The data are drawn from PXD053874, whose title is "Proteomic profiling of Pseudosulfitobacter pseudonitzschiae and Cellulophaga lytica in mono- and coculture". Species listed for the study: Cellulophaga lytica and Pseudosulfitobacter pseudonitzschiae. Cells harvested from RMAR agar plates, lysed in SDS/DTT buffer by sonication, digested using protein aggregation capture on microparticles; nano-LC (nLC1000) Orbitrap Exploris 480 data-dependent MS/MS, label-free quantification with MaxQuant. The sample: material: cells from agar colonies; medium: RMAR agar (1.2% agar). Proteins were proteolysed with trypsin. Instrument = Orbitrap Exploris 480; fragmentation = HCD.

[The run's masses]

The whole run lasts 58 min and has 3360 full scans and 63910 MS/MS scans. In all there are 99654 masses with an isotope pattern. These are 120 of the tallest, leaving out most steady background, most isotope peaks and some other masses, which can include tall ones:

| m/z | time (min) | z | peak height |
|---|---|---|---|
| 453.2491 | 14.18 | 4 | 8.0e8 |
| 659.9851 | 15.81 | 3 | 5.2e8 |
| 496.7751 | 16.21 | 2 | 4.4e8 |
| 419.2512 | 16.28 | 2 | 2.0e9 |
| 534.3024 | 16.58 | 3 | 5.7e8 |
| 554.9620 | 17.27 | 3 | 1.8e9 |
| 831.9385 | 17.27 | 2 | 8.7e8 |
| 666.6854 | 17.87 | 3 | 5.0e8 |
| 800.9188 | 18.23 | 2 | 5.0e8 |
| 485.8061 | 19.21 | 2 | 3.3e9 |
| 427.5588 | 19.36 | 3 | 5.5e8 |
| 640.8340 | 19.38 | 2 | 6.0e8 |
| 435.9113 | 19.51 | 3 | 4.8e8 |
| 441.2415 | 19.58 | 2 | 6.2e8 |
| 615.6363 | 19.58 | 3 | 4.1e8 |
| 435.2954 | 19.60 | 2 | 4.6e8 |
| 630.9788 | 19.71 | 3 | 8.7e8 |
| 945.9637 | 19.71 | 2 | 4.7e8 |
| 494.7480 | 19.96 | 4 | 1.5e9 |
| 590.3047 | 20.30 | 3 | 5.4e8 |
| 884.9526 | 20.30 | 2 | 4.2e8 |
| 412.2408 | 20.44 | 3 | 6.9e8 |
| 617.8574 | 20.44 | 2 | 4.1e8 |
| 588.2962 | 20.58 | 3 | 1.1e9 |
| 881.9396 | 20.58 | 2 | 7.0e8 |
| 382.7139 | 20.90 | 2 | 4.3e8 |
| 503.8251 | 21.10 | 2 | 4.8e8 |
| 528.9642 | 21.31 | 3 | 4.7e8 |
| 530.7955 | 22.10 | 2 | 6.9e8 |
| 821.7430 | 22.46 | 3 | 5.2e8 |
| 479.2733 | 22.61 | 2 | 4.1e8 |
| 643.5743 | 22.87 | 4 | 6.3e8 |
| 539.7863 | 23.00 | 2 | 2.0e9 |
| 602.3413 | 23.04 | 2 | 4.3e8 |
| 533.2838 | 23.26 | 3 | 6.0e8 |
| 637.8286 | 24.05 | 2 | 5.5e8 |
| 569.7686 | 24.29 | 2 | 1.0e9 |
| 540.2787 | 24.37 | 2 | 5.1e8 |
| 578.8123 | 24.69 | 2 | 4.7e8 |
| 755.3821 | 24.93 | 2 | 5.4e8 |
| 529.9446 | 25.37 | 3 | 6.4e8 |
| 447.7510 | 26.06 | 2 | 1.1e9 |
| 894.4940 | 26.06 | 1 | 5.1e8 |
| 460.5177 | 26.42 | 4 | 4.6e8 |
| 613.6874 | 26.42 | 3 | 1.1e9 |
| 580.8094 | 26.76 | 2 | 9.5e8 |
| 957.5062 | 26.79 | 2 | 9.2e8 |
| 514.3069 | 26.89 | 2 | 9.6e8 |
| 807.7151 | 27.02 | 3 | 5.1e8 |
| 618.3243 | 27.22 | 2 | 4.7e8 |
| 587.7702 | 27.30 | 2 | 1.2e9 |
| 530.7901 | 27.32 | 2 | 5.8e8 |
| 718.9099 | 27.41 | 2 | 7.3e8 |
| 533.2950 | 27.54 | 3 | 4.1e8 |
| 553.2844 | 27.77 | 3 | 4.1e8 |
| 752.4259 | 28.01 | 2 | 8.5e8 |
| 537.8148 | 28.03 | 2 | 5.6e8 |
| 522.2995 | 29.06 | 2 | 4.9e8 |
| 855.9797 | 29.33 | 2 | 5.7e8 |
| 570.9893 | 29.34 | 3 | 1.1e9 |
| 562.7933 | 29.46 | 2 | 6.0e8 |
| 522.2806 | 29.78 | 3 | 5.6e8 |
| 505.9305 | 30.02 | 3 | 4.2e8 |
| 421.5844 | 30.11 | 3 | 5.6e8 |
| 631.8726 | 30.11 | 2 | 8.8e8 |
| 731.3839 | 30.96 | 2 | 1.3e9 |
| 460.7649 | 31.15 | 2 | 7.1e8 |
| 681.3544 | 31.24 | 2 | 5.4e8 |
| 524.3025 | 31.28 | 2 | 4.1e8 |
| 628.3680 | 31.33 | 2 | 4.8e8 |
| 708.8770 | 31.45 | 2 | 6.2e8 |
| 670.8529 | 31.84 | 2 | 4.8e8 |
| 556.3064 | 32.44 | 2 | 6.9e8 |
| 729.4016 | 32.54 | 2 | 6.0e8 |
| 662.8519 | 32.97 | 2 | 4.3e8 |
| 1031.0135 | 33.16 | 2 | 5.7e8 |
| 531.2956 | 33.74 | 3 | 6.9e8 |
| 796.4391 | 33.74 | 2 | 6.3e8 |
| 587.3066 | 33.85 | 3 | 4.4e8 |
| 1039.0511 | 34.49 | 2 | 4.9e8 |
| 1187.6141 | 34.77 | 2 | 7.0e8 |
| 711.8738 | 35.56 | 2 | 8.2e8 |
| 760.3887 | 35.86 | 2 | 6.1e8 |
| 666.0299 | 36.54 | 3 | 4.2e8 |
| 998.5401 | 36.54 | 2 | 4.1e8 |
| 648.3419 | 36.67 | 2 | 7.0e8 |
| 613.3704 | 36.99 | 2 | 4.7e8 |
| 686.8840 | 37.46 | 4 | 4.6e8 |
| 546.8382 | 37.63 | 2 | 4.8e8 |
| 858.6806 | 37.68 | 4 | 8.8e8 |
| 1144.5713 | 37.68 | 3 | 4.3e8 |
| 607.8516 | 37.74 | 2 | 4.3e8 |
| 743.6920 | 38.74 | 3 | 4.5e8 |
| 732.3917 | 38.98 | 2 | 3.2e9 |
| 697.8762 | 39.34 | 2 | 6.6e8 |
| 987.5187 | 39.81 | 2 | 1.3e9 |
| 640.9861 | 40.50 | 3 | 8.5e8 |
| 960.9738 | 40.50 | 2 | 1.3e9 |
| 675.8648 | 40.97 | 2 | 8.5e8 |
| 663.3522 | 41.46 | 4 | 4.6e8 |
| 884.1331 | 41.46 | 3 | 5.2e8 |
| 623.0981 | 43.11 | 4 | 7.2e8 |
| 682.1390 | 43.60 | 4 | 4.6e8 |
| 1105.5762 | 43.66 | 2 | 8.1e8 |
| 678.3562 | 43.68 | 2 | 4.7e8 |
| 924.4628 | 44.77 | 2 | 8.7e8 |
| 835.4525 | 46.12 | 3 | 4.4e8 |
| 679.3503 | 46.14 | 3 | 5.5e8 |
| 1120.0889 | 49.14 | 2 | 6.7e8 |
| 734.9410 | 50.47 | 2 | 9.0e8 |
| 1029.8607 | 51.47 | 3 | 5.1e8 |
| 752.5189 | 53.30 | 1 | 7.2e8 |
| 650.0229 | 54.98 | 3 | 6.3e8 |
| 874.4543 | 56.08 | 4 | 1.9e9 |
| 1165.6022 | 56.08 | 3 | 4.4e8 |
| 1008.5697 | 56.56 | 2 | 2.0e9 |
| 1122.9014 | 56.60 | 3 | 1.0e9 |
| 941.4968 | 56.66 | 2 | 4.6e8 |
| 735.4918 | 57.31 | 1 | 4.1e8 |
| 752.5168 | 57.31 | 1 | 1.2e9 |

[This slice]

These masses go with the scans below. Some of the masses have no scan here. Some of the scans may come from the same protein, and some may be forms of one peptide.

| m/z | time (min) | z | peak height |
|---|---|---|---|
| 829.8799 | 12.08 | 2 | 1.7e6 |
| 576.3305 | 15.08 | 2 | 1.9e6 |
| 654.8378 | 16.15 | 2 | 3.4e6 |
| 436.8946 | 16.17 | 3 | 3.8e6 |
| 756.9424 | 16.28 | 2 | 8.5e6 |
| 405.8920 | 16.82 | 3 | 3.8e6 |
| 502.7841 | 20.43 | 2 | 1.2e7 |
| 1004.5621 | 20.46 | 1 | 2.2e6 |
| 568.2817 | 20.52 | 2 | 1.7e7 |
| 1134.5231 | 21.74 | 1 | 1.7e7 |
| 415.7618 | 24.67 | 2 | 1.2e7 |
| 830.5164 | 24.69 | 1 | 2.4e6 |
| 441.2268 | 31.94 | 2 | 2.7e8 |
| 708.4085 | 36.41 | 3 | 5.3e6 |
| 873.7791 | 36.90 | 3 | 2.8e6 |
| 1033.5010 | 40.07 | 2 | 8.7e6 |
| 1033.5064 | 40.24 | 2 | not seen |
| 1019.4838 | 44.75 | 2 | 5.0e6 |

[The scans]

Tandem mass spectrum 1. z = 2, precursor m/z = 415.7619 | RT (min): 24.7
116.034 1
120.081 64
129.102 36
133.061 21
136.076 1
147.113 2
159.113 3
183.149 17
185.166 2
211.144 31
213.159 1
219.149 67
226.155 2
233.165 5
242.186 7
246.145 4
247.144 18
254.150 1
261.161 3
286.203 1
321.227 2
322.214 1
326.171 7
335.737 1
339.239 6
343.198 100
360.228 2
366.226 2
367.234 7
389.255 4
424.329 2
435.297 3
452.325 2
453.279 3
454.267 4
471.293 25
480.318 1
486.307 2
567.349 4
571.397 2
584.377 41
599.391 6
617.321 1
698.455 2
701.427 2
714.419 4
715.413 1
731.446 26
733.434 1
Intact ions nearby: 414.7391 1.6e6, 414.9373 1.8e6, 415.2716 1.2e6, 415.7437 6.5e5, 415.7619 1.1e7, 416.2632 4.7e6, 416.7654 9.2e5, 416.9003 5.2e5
First choice: VFLKPIN
P(correct): 0.99
From: Aldose 1-epimerase (Celly_2206, F0RFQ2)
Explained peaks: 133.061: y1, 246.145: y2, 343.198: y3, 471.293: y4, 584.377: y5, 731.446: y6, 366.226: y6(2+), 247.144: b2, 360.228: b3, 698.455: b6, 116.034: y1-NH3, 326.171: y3-NH3, 453.279: y4-H2O, 454.267: y4-NH3, 567.349: y5-NH3, 714.419: y6-NH3, 219.149: a2, 183.149: int(PI-CO), 211.144: int(PI), 226.155: int(KP), 233.165: int(FL-CO), 242.186: int(LK), 261.161: int(FL), 339.239: int(LKP), 389.255: int(FLK), 452.325: int(LKPI), 486.307: int(FLKP), 120.081: Imm-F

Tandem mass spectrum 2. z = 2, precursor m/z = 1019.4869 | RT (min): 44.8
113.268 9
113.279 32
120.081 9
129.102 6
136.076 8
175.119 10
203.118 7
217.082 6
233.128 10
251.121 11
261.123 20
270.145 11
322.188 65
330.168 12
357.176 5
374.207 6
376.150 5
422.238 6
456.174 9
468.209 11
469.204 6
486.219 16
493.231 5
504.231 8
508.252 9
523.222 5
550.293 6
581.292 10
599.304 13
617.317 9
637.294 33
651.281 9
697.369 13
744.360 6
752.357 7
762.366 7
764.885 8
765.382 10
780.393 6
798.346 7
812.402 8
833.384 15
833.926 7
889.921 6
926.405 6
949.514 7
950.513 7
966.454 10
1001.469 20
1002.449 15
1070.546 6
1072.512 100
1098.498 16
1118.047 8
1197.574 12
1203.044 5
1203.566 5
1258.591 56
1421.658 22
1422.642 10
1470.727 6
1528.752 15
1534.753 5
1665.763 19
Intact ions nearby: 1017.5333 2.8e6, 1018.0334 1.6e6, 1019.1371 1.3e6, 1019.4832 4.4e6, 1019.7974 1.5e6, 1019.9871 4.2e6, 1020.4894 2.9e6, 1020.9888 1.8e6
First choice: STVSELYWPYDFQFQK
P(correct): 0.99
From: Aldose 1-epimerase (Celly_2206, F0RFQ2)
Explained peaks: 422.238: y3, 550.293: y4, 697.369: y5, 812.402: y6, 1072.512: y8, 1258.591: y9, 1421.658: y10, 1534.753: y11, 504.231: b5, 617.317: b6, 780.393: b7, 966.454: b8, 129.102: y1-H2O, 270.145: b3-H2O, 357.176: b4-H2O, 486.219: b5-H2O, 599.304: b6-H2O, 762.366: b7-H2O, 330.168: int(SEL), 376.150: int(PYD), 493.231: int(SELY), 523.222: int(PYDF), 651.281: int(PYDFQ), 798.346: int(PYDFQF), 120.081: Imm-F, 136.076: Imm-Y

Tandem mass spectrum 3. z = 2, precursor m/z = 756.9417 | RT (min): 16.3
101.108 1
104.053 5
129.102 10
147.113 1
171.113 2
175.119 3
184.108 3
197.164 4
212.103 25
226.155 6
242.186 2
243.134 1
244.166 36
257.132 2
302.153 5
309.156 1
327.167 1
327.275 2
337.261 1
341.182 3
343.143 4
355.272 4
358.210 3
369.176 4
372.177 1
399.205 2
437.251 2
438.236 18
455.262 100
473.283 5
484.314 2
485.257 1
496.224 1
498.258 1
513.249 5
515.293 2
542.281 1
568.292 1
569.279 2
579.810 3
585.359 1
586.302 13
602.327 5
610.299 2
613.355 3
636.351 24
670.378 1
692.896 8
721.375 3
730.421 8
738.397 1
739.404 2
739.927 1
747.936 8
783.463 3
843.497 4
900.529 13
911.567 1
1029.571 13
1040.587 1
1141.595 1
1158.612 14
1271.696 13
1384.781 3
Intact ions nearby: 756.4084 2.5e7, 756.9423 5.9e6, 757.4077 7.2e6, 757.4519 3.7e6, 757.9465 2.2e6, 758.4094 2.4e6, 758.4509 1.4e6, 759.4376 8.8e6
First choice: KLIGQSPVMDRLR
P(correct): 0.50
From: Fis family transcriptional regulator (JQX14_03420, A0A073J4W8, Pseudosulfitobacter pseudonitzschiae), if the peptide is right
Explained peaks: 175.119: y1, 1158.612: y10, 579.810: y10(2+), 1271.696: y11, 636.351: y11(2+), 1384.781: y12, 692.896: y12(2+), 242.186: b2, 355.272: b3, 1141.595: y10-NH3, 337.261: b3-H2O, 101.108: a1, 327.275: a3, 747.936: prec-H2O(2+), 104.053: Imm-M

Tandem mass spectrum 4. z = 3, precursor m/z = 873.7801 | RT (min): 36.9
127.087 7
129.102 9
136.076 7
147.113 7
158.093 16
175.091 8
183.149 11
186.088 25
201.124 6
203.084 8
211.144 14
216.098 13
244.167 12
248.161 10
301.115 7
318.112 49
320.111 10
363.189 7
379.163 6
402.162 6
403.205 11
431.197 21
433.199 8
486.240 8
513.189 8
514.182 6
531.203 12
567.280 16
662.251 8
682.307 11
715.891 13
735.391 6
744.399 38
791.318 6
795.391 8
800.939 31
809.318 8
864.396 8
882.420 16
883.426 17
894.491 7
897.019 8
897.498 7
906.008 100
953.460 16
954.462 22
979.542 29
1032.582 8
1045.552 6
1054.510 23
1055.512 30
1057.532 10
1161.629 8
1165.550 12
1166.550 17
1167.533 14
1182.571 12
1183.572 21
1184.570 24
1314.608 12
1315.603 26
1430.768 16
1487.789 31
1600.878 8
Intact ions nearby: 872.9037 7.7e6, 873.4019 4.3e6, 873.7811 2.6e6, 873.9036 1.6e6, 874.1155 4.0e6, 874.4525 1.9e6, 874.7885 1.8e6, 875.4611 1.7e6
First choice: NADTEMFPIIGPTAEANFKVQTPK
P(correct): 0.99
From: Aldose 1-epimerase (Celly_2206, F0RFQ2)
Explained peaks: 147.113: y1, 244.167: y2, 1032.582: y9, 1161.629: y10, 1430.768: y13, 715.891: y13(2+), 1487.789: y14, 744.399: y14(2+), 1600.878: y15, 800.939: y15(2+), 906.008: y17(2+), 979.542: y18(2+), 186.088: b2, 301.115: b3, 402.162: b4, 531.203: b5, 662.251: b6, 809.318: b7, 129.102: y1-H2O, 735.391: y14-H2O(2+), 897.498: y17-NH3(2+), 514.182: b5-NH3, 158.093: a2, 183.149: int(PI-CO), 211.144: int(PI)

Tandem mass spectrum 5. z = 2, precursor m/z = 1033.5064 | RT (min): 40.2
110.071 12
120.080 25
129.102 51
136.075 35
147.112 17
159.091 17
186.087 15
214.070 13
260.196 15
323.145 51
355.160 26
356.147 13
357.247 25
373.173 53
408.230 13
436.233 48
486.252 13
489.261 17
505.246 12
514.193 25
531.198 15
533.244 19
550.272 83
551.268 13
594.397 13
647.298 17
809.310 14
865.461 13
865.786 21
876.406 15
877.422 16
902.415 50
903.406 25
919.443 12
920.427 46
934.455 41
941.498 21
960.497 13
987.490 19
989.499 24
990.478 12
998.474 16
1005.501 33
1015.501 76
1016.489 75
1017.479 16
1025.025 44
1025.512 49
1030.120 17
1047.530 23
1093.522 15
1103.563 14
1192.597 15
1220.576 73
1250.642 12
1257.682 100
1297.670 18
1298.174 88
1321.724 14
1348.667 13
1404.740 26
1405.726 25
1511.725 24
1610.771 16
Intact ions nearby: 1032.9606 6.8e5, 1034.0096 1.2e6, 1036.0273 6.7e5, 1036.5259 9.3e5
Compared with scan 4, the neutral mass is about 553.32 Da lighter. The peaks in common include scan 4's b2, b5, b7 and y1. Shifted by that mass: scan 4's y14 to 934.455 (y9 here).
First choice: NADTEMFPIIGPTAEANFK
P(correct): 0.90
From: Aldose 1-epimerase (Celly_2206, F0RFQ2)
Explained peaks: 147.112: y1, 408.230: y3, 877.422: y8, 934.455: y9, 1047.530: y10, 1257.682: y12, 1404.740: y13, 186.087: b2, 531.198: b5, 809.310: b7, 129.102: y1-H2O, 120.080: Imm-F

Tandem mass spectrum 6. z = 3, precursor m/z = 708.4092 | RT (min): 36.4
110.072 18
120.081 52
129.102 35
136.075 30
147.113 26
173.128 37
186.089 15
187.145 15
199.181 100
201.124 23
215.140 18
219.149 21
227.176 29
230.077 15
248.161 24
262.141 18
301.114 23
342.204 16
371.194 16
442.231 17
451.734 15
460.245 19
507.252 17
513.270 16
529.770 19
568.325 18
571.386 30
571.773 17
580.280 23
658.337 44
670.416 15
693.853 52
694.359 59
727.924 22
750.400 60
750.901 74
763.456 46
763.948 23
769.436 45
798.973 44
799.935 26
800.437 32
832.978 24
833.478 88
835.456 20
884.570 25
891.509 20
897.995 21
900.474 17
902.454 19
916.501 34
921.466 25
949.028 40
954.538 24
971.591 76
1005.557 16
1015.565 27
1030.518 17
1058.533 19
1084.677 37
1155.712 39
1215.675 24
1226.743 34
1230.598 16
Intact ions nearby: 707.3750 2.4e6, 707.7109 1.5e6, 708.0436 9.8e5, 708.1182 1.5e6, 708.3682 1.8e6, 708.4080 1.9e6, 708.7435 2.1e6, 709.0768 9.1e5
First choice: no confident match
A peptide near this m/z would explain some peaks: GFLHLYNGQEAVLAGSLHAMDLTKDK, charge 4, m/z 707.87; its peaks: 147.113: y1, 262.141: y2, 568.325: b5, 902.454: b8, 921.466: y8, 1030.518: b9, 1058.533: y9, 1230.598: b11

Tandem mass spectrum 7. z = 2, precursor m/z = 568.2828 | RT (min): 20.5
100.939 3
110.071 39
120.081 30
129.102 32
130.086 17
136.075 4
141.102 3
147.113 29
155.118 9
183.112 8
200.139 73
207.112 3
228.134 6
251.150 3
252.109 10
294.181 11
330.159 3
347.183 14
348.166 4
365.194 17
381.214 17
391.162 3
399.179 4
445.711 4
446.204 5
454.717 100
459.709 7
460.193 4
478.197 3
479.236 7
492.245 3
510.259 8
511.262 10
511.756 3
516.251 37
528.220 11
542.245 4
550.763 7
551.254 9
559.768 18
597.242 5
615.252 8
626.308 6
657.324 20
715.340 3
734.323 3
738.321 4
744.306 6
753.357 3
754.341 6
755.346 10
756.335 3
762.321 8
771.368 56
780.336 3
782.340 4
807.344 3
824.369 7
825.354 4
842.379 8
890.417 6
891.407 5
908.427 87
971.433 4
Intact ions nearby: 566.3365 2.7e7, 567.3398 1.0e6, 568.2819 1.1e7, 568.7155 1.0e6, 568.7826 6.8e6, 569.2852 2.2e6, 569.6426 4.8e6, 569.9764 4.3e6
First choice: NIHNFESFK
P(correct): 0.99
From: Integral membrane protein (Celly_0283, F0RH80)
Explained peaks: 147.113: y1, 294.181: y2, 381.214: y3, 510.259: y4, 657.324: y5, 771.368: y6, 908.427: y7, 454.717: y7(2+), 511.262: y8(2+), 228.134: b2, 365.194: b3, 479.236: b4, 626.308: b5, 755.346: b6, 842.379: b7, 129.102: y1-H2O, 130.086: y1-NH3, 492.245: y4-H2O, 753.357: y6-H2O, 754.341: y6-NH3, 890.417: y7-H2O, 891.407: y7-NH3, 445.711: y7-H2O(2+), 446.204: y7-NH3(2+), 347.183: b3-H2O, 348.166: b3-NH3, 738.321: b6-NH3, 824.369: b7-H2O, 825.354: b7-NH3, 971.433: b8-H2O, 200.139: a2, 559.768: prec-NH3(2+), 251.150: int(IH), 252.109: int(HN), 391.162: int(NFE), 399.179: int(HNF), 478.197: int(NFES), 528.220: int(HNFE), 110.071: Imm-H, 120.081: Imm-F

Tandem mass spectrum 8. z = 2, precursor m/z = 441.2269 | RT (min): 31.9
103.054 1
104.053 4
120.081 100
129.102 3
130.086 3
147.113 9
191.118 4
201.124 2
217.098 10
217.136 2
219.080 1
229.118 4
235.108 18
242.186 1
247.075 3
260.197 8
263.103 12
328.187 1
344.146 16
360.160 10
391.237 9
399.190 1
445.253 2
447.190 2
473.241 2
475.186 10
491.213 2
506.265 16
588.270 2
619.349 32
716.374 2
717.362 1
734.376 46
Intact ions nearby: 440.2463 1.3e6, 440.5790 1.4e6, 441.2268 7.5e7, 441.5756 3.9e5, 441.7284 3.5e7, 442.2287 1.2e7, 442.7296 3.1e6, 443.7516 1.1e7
First choice: (ac)-M(ox)GILDFK
P(correct): 0.75
From: Bicarbonate transport ATP-binding protein CmpD (cmpD, A0A221JYJ3, Pseudosulfitobacter pseudonitzschiae), if the peptide is right
Explained peaks: 147.113: y1, 247.075: b2, 360.160: b3, 473.241: b4, 588.270: b5, 129.102: y1-H2O, 130.086: y1-NH3, 219.080: a2, 104.053: Imm-M, 120.081: Imm-F

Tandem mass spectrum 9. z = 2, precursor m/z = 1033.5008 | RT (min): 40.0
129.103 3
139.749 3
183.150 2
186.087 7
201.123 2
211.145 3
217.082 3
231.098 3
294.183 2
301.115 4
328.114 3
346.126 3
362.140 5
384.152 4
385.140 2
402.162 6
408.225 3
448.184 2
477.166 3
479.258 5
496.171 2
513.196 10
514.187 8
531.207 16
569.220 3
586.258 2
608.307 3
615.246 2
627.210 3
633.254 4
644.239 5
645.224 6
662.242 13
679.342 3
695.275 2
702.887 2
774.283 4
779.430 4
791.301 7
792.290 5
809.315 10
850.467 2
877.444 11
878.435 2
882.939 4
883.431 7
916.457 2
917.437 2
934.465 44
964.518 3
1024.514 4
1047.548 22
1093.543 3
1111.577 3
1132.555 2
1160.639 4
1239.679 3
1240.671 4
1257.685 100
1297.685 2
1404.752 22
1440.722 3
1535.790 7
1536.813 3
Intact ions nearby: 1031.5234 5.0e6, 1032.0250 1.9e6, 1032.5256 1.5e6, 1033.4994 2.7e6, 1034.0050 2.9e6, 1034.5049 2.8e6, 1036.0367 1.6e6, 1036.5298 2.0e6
The same precursor as scan 5 and at about the same time. Shared peaks include scan 5's b2, b5, b7, y3, y9, y10, y12 and y13.
First choice: NADTEMFPIIGPTAEANFK
P(correct): 0.99
From: Aldose 1-epimerase (Celly_2206, F0RFQ2)
Explained peaks: 294.183: y2, 408.225: y3, 479.258: y4, 608.307: y5, 679.342: y6, 877.444: y8, 934.465: y9, 1047.548: y10, 1160.639: y11, 1257.685: y12, 1404.752: y13, 702.887: y13(2+), 1535.790: y14, 883.431: y16(2+), 186.087: b2, 301.115: b3, 402.162: b4, 531.207: b5, 662.242: b6, 809.315: b7, 1132.555: b10, 129.103: y1-H2O, 916.457: y9-H2O, 917.437: y9-NH3, 1239.679: y12-H2O, 1240.671: y12-NH3, 384.152: b4-H2O, 385.140: b4-NH3, 513.196: b5-H2O, 514.187: b5-NH3, 644.239: b6-H2O, 645.224: b6-NH3, 791.301: b7-H2O, 792.290: b7-NH3, 183.150: int(PI-CO), 211.145: int(PI), 217.082: int(DT), 231.098: int(TE), 328.114: int(DTE-H2O), 346.126: int(DTE), 362.140: int(TEM), 477.166: int(DTEM)

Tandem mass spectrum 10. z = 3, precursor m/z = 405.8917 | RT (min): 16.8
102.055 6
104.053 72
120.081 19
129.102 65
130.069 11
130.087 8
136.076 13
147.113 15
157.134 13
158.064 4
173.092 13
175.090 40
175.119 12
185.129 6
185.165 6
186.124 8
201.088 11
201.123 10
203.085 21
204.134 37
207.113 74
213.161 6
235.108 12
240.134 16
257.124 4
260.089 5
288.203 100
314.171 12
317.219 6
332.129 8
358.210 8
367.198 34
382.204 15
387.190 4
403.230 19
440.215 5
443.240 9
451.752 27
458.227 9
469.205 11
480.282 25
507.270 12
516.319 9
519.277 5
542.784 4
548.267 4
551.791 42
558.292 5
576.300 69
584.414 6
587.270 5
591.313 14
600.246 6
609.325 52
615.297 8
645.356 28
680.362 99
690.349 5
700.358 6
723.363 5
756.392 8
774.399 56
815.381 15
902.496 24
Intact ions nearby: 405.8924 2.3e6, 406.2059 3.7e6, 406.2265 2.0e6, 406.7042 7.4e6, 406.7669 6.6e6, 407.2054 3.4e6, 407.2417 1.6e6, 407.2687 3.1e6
First choice: no peptide assigned

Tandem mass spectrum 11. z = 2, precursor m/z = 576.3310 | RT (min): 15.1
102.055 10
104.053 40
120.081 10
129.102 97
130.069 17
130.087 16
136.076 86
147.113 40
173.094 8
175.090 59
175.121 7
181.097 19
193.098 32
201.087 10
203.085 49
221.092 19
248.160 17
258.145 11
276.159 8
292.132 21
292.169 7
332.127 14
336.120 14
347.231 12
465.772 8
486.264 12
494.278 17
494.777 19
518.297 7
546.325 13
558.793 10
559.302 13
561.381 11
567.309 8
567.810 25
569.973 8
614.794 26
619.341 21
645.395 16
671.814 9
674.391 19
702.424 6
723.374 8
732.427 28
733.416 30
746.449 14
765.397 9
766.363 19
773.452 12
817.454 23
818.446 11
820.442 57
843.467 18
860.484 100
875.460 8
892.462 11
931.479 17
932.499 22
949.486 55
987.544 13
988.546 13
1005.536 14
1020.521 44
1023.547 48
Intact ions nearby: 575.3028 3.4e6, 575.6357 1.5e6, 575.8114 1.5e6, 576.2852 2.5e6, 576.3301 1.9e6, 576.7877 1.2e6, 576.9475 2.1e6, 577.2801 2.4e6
First choice: KYQLTNSGLK
P(correct): 0.90
From: Aldose 1-epimerase (Celly_2206, F0RFQ2)
Explained peaks: 147.113: y1, 518.297: y5, 619.341: y6, 732.427: y7, 860.484: y8, 1023.547: y9, 292.169: b2, 892.462: b8, 1005.536: b9, 129.102: y1-H2O, 130.087: y1-NH3, 843.467: y8-NH3, 567.810: prec-NH3(2+), 258.145: int(SGL), 136.076: Imm-Y
Likely interfering peptide: MAESGDTLVTK, charge 2, m/z 576.28; its peaks: 203.085: b2, 248.160: y2, 332.127: b3, 347.231: y3, 820.442: y8, 949.486: y9, 1020.521: y10

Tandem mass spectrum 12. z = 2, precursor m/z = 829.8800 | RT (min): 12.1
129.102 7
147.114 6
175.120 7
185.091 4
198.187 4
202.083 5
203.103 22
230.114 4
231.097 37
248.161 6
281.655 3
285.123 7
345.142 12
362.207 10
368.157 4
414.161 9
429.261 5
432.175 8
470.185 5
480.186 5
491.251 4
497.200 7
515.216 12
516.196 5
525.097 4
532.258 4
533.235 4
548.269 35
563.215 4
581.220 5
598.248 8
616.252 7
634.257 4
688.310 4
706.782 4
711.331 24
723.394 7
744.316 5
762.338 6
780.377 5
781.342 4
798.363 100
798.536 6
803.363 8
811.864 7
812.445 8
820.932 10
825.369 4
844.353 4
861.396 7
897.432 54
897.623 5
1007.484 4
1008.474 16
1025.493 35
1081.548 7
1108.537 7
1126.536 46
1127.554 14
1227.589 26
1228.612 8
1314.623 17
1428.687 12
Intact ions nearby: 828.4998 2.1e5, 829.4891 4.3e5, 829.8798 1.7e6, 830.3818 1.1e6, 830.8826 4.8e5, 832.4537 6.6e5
First choice: TENSTTQVSYGENTK
P(correct): 0.99
From: Aldose 1-epimerase (Celly_2206, F0RFQ2)
Explained peaks: 147.114: y1, 248.161: y2, 362.207: y3, 491.251: y4, 548.269: y5, 711.331: y6, 798.363: y7, 897.432: y8, 1025.493: y9, 1126.536: y10, 1227.589: y11, 1314.623: y12, 1428.687: y13, 231.097: b2, 345.142: b3, 432.175: b4, 634.257: b6, 762.338: b7, 861.396: b8, 129.102: y1-H2O, 781.342: y7-NH3, 1007.484: y9-H2O, 1008.474: y9-NH3, 1108.537: y10-H2O, 414.161: b4-H2O, 515.216: b5-H2O, 516.196: b5-NH3, 616.252: b6-H2O, 744.316: b7-H2O, 203.103: a2, 202.083: int(NS), 230.114: int(TQ)

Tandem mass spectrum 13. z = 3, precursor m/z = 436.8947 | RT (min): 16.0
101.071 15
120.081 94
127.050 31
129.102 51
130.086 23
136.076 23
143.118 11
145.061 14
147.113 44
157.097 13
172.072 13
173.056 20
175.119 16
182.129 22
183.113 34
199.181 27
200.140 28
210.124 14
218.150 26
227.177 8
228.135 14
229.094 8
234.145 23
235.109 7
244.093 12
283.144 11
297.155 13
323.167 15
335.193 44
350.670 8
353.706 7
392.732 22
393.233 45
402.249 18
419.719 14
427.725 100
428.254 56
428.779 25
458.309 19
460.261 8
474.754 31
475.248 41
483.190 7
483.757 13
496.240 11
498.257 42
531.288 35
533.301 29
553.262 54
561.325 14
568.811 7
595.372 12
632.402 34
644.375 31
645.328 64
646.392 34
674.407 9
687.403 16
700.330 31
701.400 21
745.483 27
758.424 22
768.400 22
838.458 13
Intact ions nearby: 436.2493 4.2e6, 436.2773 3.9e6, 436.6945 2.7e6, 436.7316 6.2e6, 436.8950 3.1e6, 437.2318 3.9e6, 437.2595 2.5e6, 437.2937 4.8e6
First choice: GDAVQDQHGLLR
P(correct): 0.90
From: Aldose 1-epimerase (Celly_2206, F0RFQ2)
Explained peaks: 175.119: y1, 458.309: y4, 595.372: y5, 838.458: y7, 483.757: y8(2+), 533.301: y9(2+), 568.811: y10(2+), 173.056: b2, 244.093: b3, 353.706: y6-NH3(2+), 474.754: y8-H2O(2+), 475.248: y8-NH3(2+), 145.061: a2, 101.071: Imm-Q
Likely interfering peptide: NGGLENIR, charge 2, m/z 436.73; its peaks: 172.072: b2, 229.094: b3, 402.249: y3, 531.288: y4, 644.375: y5

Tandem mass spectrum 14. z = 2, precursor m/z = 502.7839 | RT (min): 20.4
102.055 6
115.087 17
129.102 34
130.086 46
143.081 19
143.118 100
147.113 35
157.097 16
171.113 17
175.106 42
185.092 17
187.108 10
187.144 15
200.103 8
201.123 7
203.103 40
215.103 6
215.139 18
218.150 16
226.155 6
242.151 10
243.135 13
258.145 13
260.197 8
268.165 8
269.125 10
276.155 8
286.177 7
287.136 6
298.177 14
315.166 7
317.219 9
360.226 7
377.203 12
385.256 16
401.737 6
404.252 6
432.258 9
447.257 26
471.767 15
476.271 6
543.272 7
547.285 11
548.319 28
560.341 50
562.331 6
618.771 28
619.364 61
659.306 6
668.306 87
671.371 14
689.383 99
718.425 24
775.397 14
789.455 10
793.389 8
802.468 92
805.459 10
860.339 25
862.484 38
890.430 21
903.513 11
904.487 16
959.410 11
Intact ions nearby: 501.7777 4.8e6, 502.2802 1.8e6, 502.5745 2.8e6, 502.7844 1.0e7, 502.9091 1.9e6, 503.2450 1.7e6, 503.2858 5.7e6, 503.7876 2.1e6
First choice: AAGSVAYPLR
P(correct): 0.90
From: Aldose 1-epimerase (Celly_2206, F0RFQ2)
Explained peaks: 385.256: y3, 548.319: y4, 619.364: y5, 718.425: y6, 805.459: y7, 862.484: y8, 143.081: b2, 200.103: b3, 287.136: b4, 269.125: b4-H2O, 115.087: a2

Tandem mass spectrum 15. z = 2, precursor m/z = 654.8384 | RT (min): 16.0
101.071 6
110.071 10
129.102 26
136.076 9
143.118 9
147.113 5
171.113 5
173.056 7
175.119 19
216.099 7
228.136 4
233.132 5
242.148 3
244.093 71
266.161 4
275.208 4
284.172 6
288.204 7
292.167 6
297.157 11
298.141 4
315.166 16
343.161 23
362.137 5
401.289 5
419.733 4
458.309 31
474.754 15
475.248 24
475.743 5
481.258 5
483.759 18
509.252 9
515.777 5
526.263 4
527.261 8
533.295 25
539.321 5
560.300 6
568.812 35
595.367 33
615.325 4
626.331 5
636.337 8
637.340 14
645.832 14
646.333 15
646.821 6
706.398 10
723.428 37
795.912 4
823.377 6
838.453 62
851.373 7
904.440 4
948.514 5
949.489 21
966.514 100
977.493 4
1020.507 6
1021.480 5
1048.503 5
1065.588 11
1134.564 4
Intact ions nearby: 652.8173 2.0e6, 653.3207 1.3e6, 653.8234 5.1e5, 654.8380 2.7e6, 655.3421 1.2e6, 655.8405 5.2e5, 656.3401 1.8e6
The same neutral mass as scan 13, at another charge and at about the same time. Shared peaks include that scan's b3, y1, y4, y5, y7, y8(2+), y9(2+) and y10(2+).
First choice: GDAVQDQHGLLR
P(correct): 0.99
From: Aldose 1-epimerase (Celly_2206, F0RFQ2)
Explained peaks: 175.119: y1, 288.204: y2, 401.289: y3, 458.309: y4, 595.367: y5, 723.428: y6, 838.453: y7, 419.733: y7(2+), 966.514: y8, 483.759: y8(2+), 1065.588: y9, 533.295: y9(2+), 568.812: y10(2+), 626.331: y11(2+), 173.056: b2, 244.093: b3, 343.161: b4, 851.373: b8, 1021.480: b10, 1134.564: b11, 706.398: y6-NH3, 948.514: y8-H2O, 949.489: y8-NH3, 474.754: y8-H2O(2+), 475.248: y8-NH3(2+), 560.300: y10-NH3(2+), 216.099: a3, 315.166: a4, 823.377: a8, 645.832: prec-H2O(2+), 646.333: prec-NH3(2+), 143.118: int(AV-CO), 171.113: int(AV), 228.136: int(VQ), 101.071: Imm-Q, 110.071: Imm-H

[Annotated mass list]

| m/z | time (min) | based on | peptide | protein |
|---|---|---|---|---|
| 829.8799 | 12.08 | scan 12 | TENSTTQVSYGENTK | Aldose 1-epimerase (F0RFQ2) |
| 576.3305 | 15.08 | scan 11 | KYQLTNSGLK | Aldose 1-epimerase (F0RFQ2) |
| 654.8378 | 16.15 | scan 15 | GDAVQDQHGLLR | Aldose 1-epimerase (F0RFQ2) |
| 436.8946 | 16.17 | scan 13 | GDAVQDQHGLLR | Aldose 1-epimerase (F0RFQ2) |
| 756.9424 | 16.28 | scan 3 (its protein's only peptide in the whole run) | KLIGQSPVMDRLR (only a guess) | Fis family transcriptional regulator (A0A073J4W8), if the peptide is right (rests on one peptide) |
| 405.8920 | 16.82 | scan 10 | unknown | - |
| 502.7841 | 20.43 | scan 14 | AAGSVAYPLR | Aldose 1-epimerase (F0RFQ2) |
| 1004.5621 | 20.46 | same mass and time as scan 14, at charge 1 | AAGSVAYPLR | Aldose 1-epimerase (F0RFQ2) |
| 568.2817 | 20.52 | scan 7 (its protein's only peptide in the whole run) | NIHNFESFK | Integral membrane protein (F0RH80) (rests on one peptide) |
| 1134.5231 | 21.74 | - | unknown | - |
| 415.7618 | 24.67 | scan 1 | VFLKPIN | Aldose 1-epimerase (F0RFQ2) |
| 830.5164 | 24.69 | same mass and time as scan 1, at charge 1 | VFLKPIN | Aldose 1-epimerase (F0RFQ2) |
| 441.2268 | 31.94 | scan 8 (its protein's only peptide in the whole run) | (ac)-M(ox)GILDFK (uncertain) | cmpD, if the peptide is right (rests on one peptide) |
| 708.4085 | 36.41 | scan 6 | unknown | - |
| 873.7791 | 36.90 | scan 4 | NADTEMFPIIGPTAEANFKVQTPK | Aldose 1-epimerase (F0RFQ2) |
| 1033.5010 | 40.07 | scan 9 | NADTEMFPIIGPTAEANFK | Aldose 1-epimerase (F0RFQ2) |
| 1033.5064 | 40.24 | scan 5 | NADTEMFPIIGPTAEANFK | Aldose 1-epimerase (F0RFQ2) |
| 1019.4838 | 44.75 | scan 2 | STVSELYWPYDFQFQK | Aldose 1-epimerase (F0RFQ2) |

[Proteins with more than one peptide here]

- Scans 1, 2, 4, 5, 9, 11, 12, 13, 14 and 15: 8 peptides of Aldose 1-epimerase (Celly_2206, F0RFQ2). These scans cover residues 39-74, 109-134, 157-171, 179-188 and 254-260 of its 260 residues.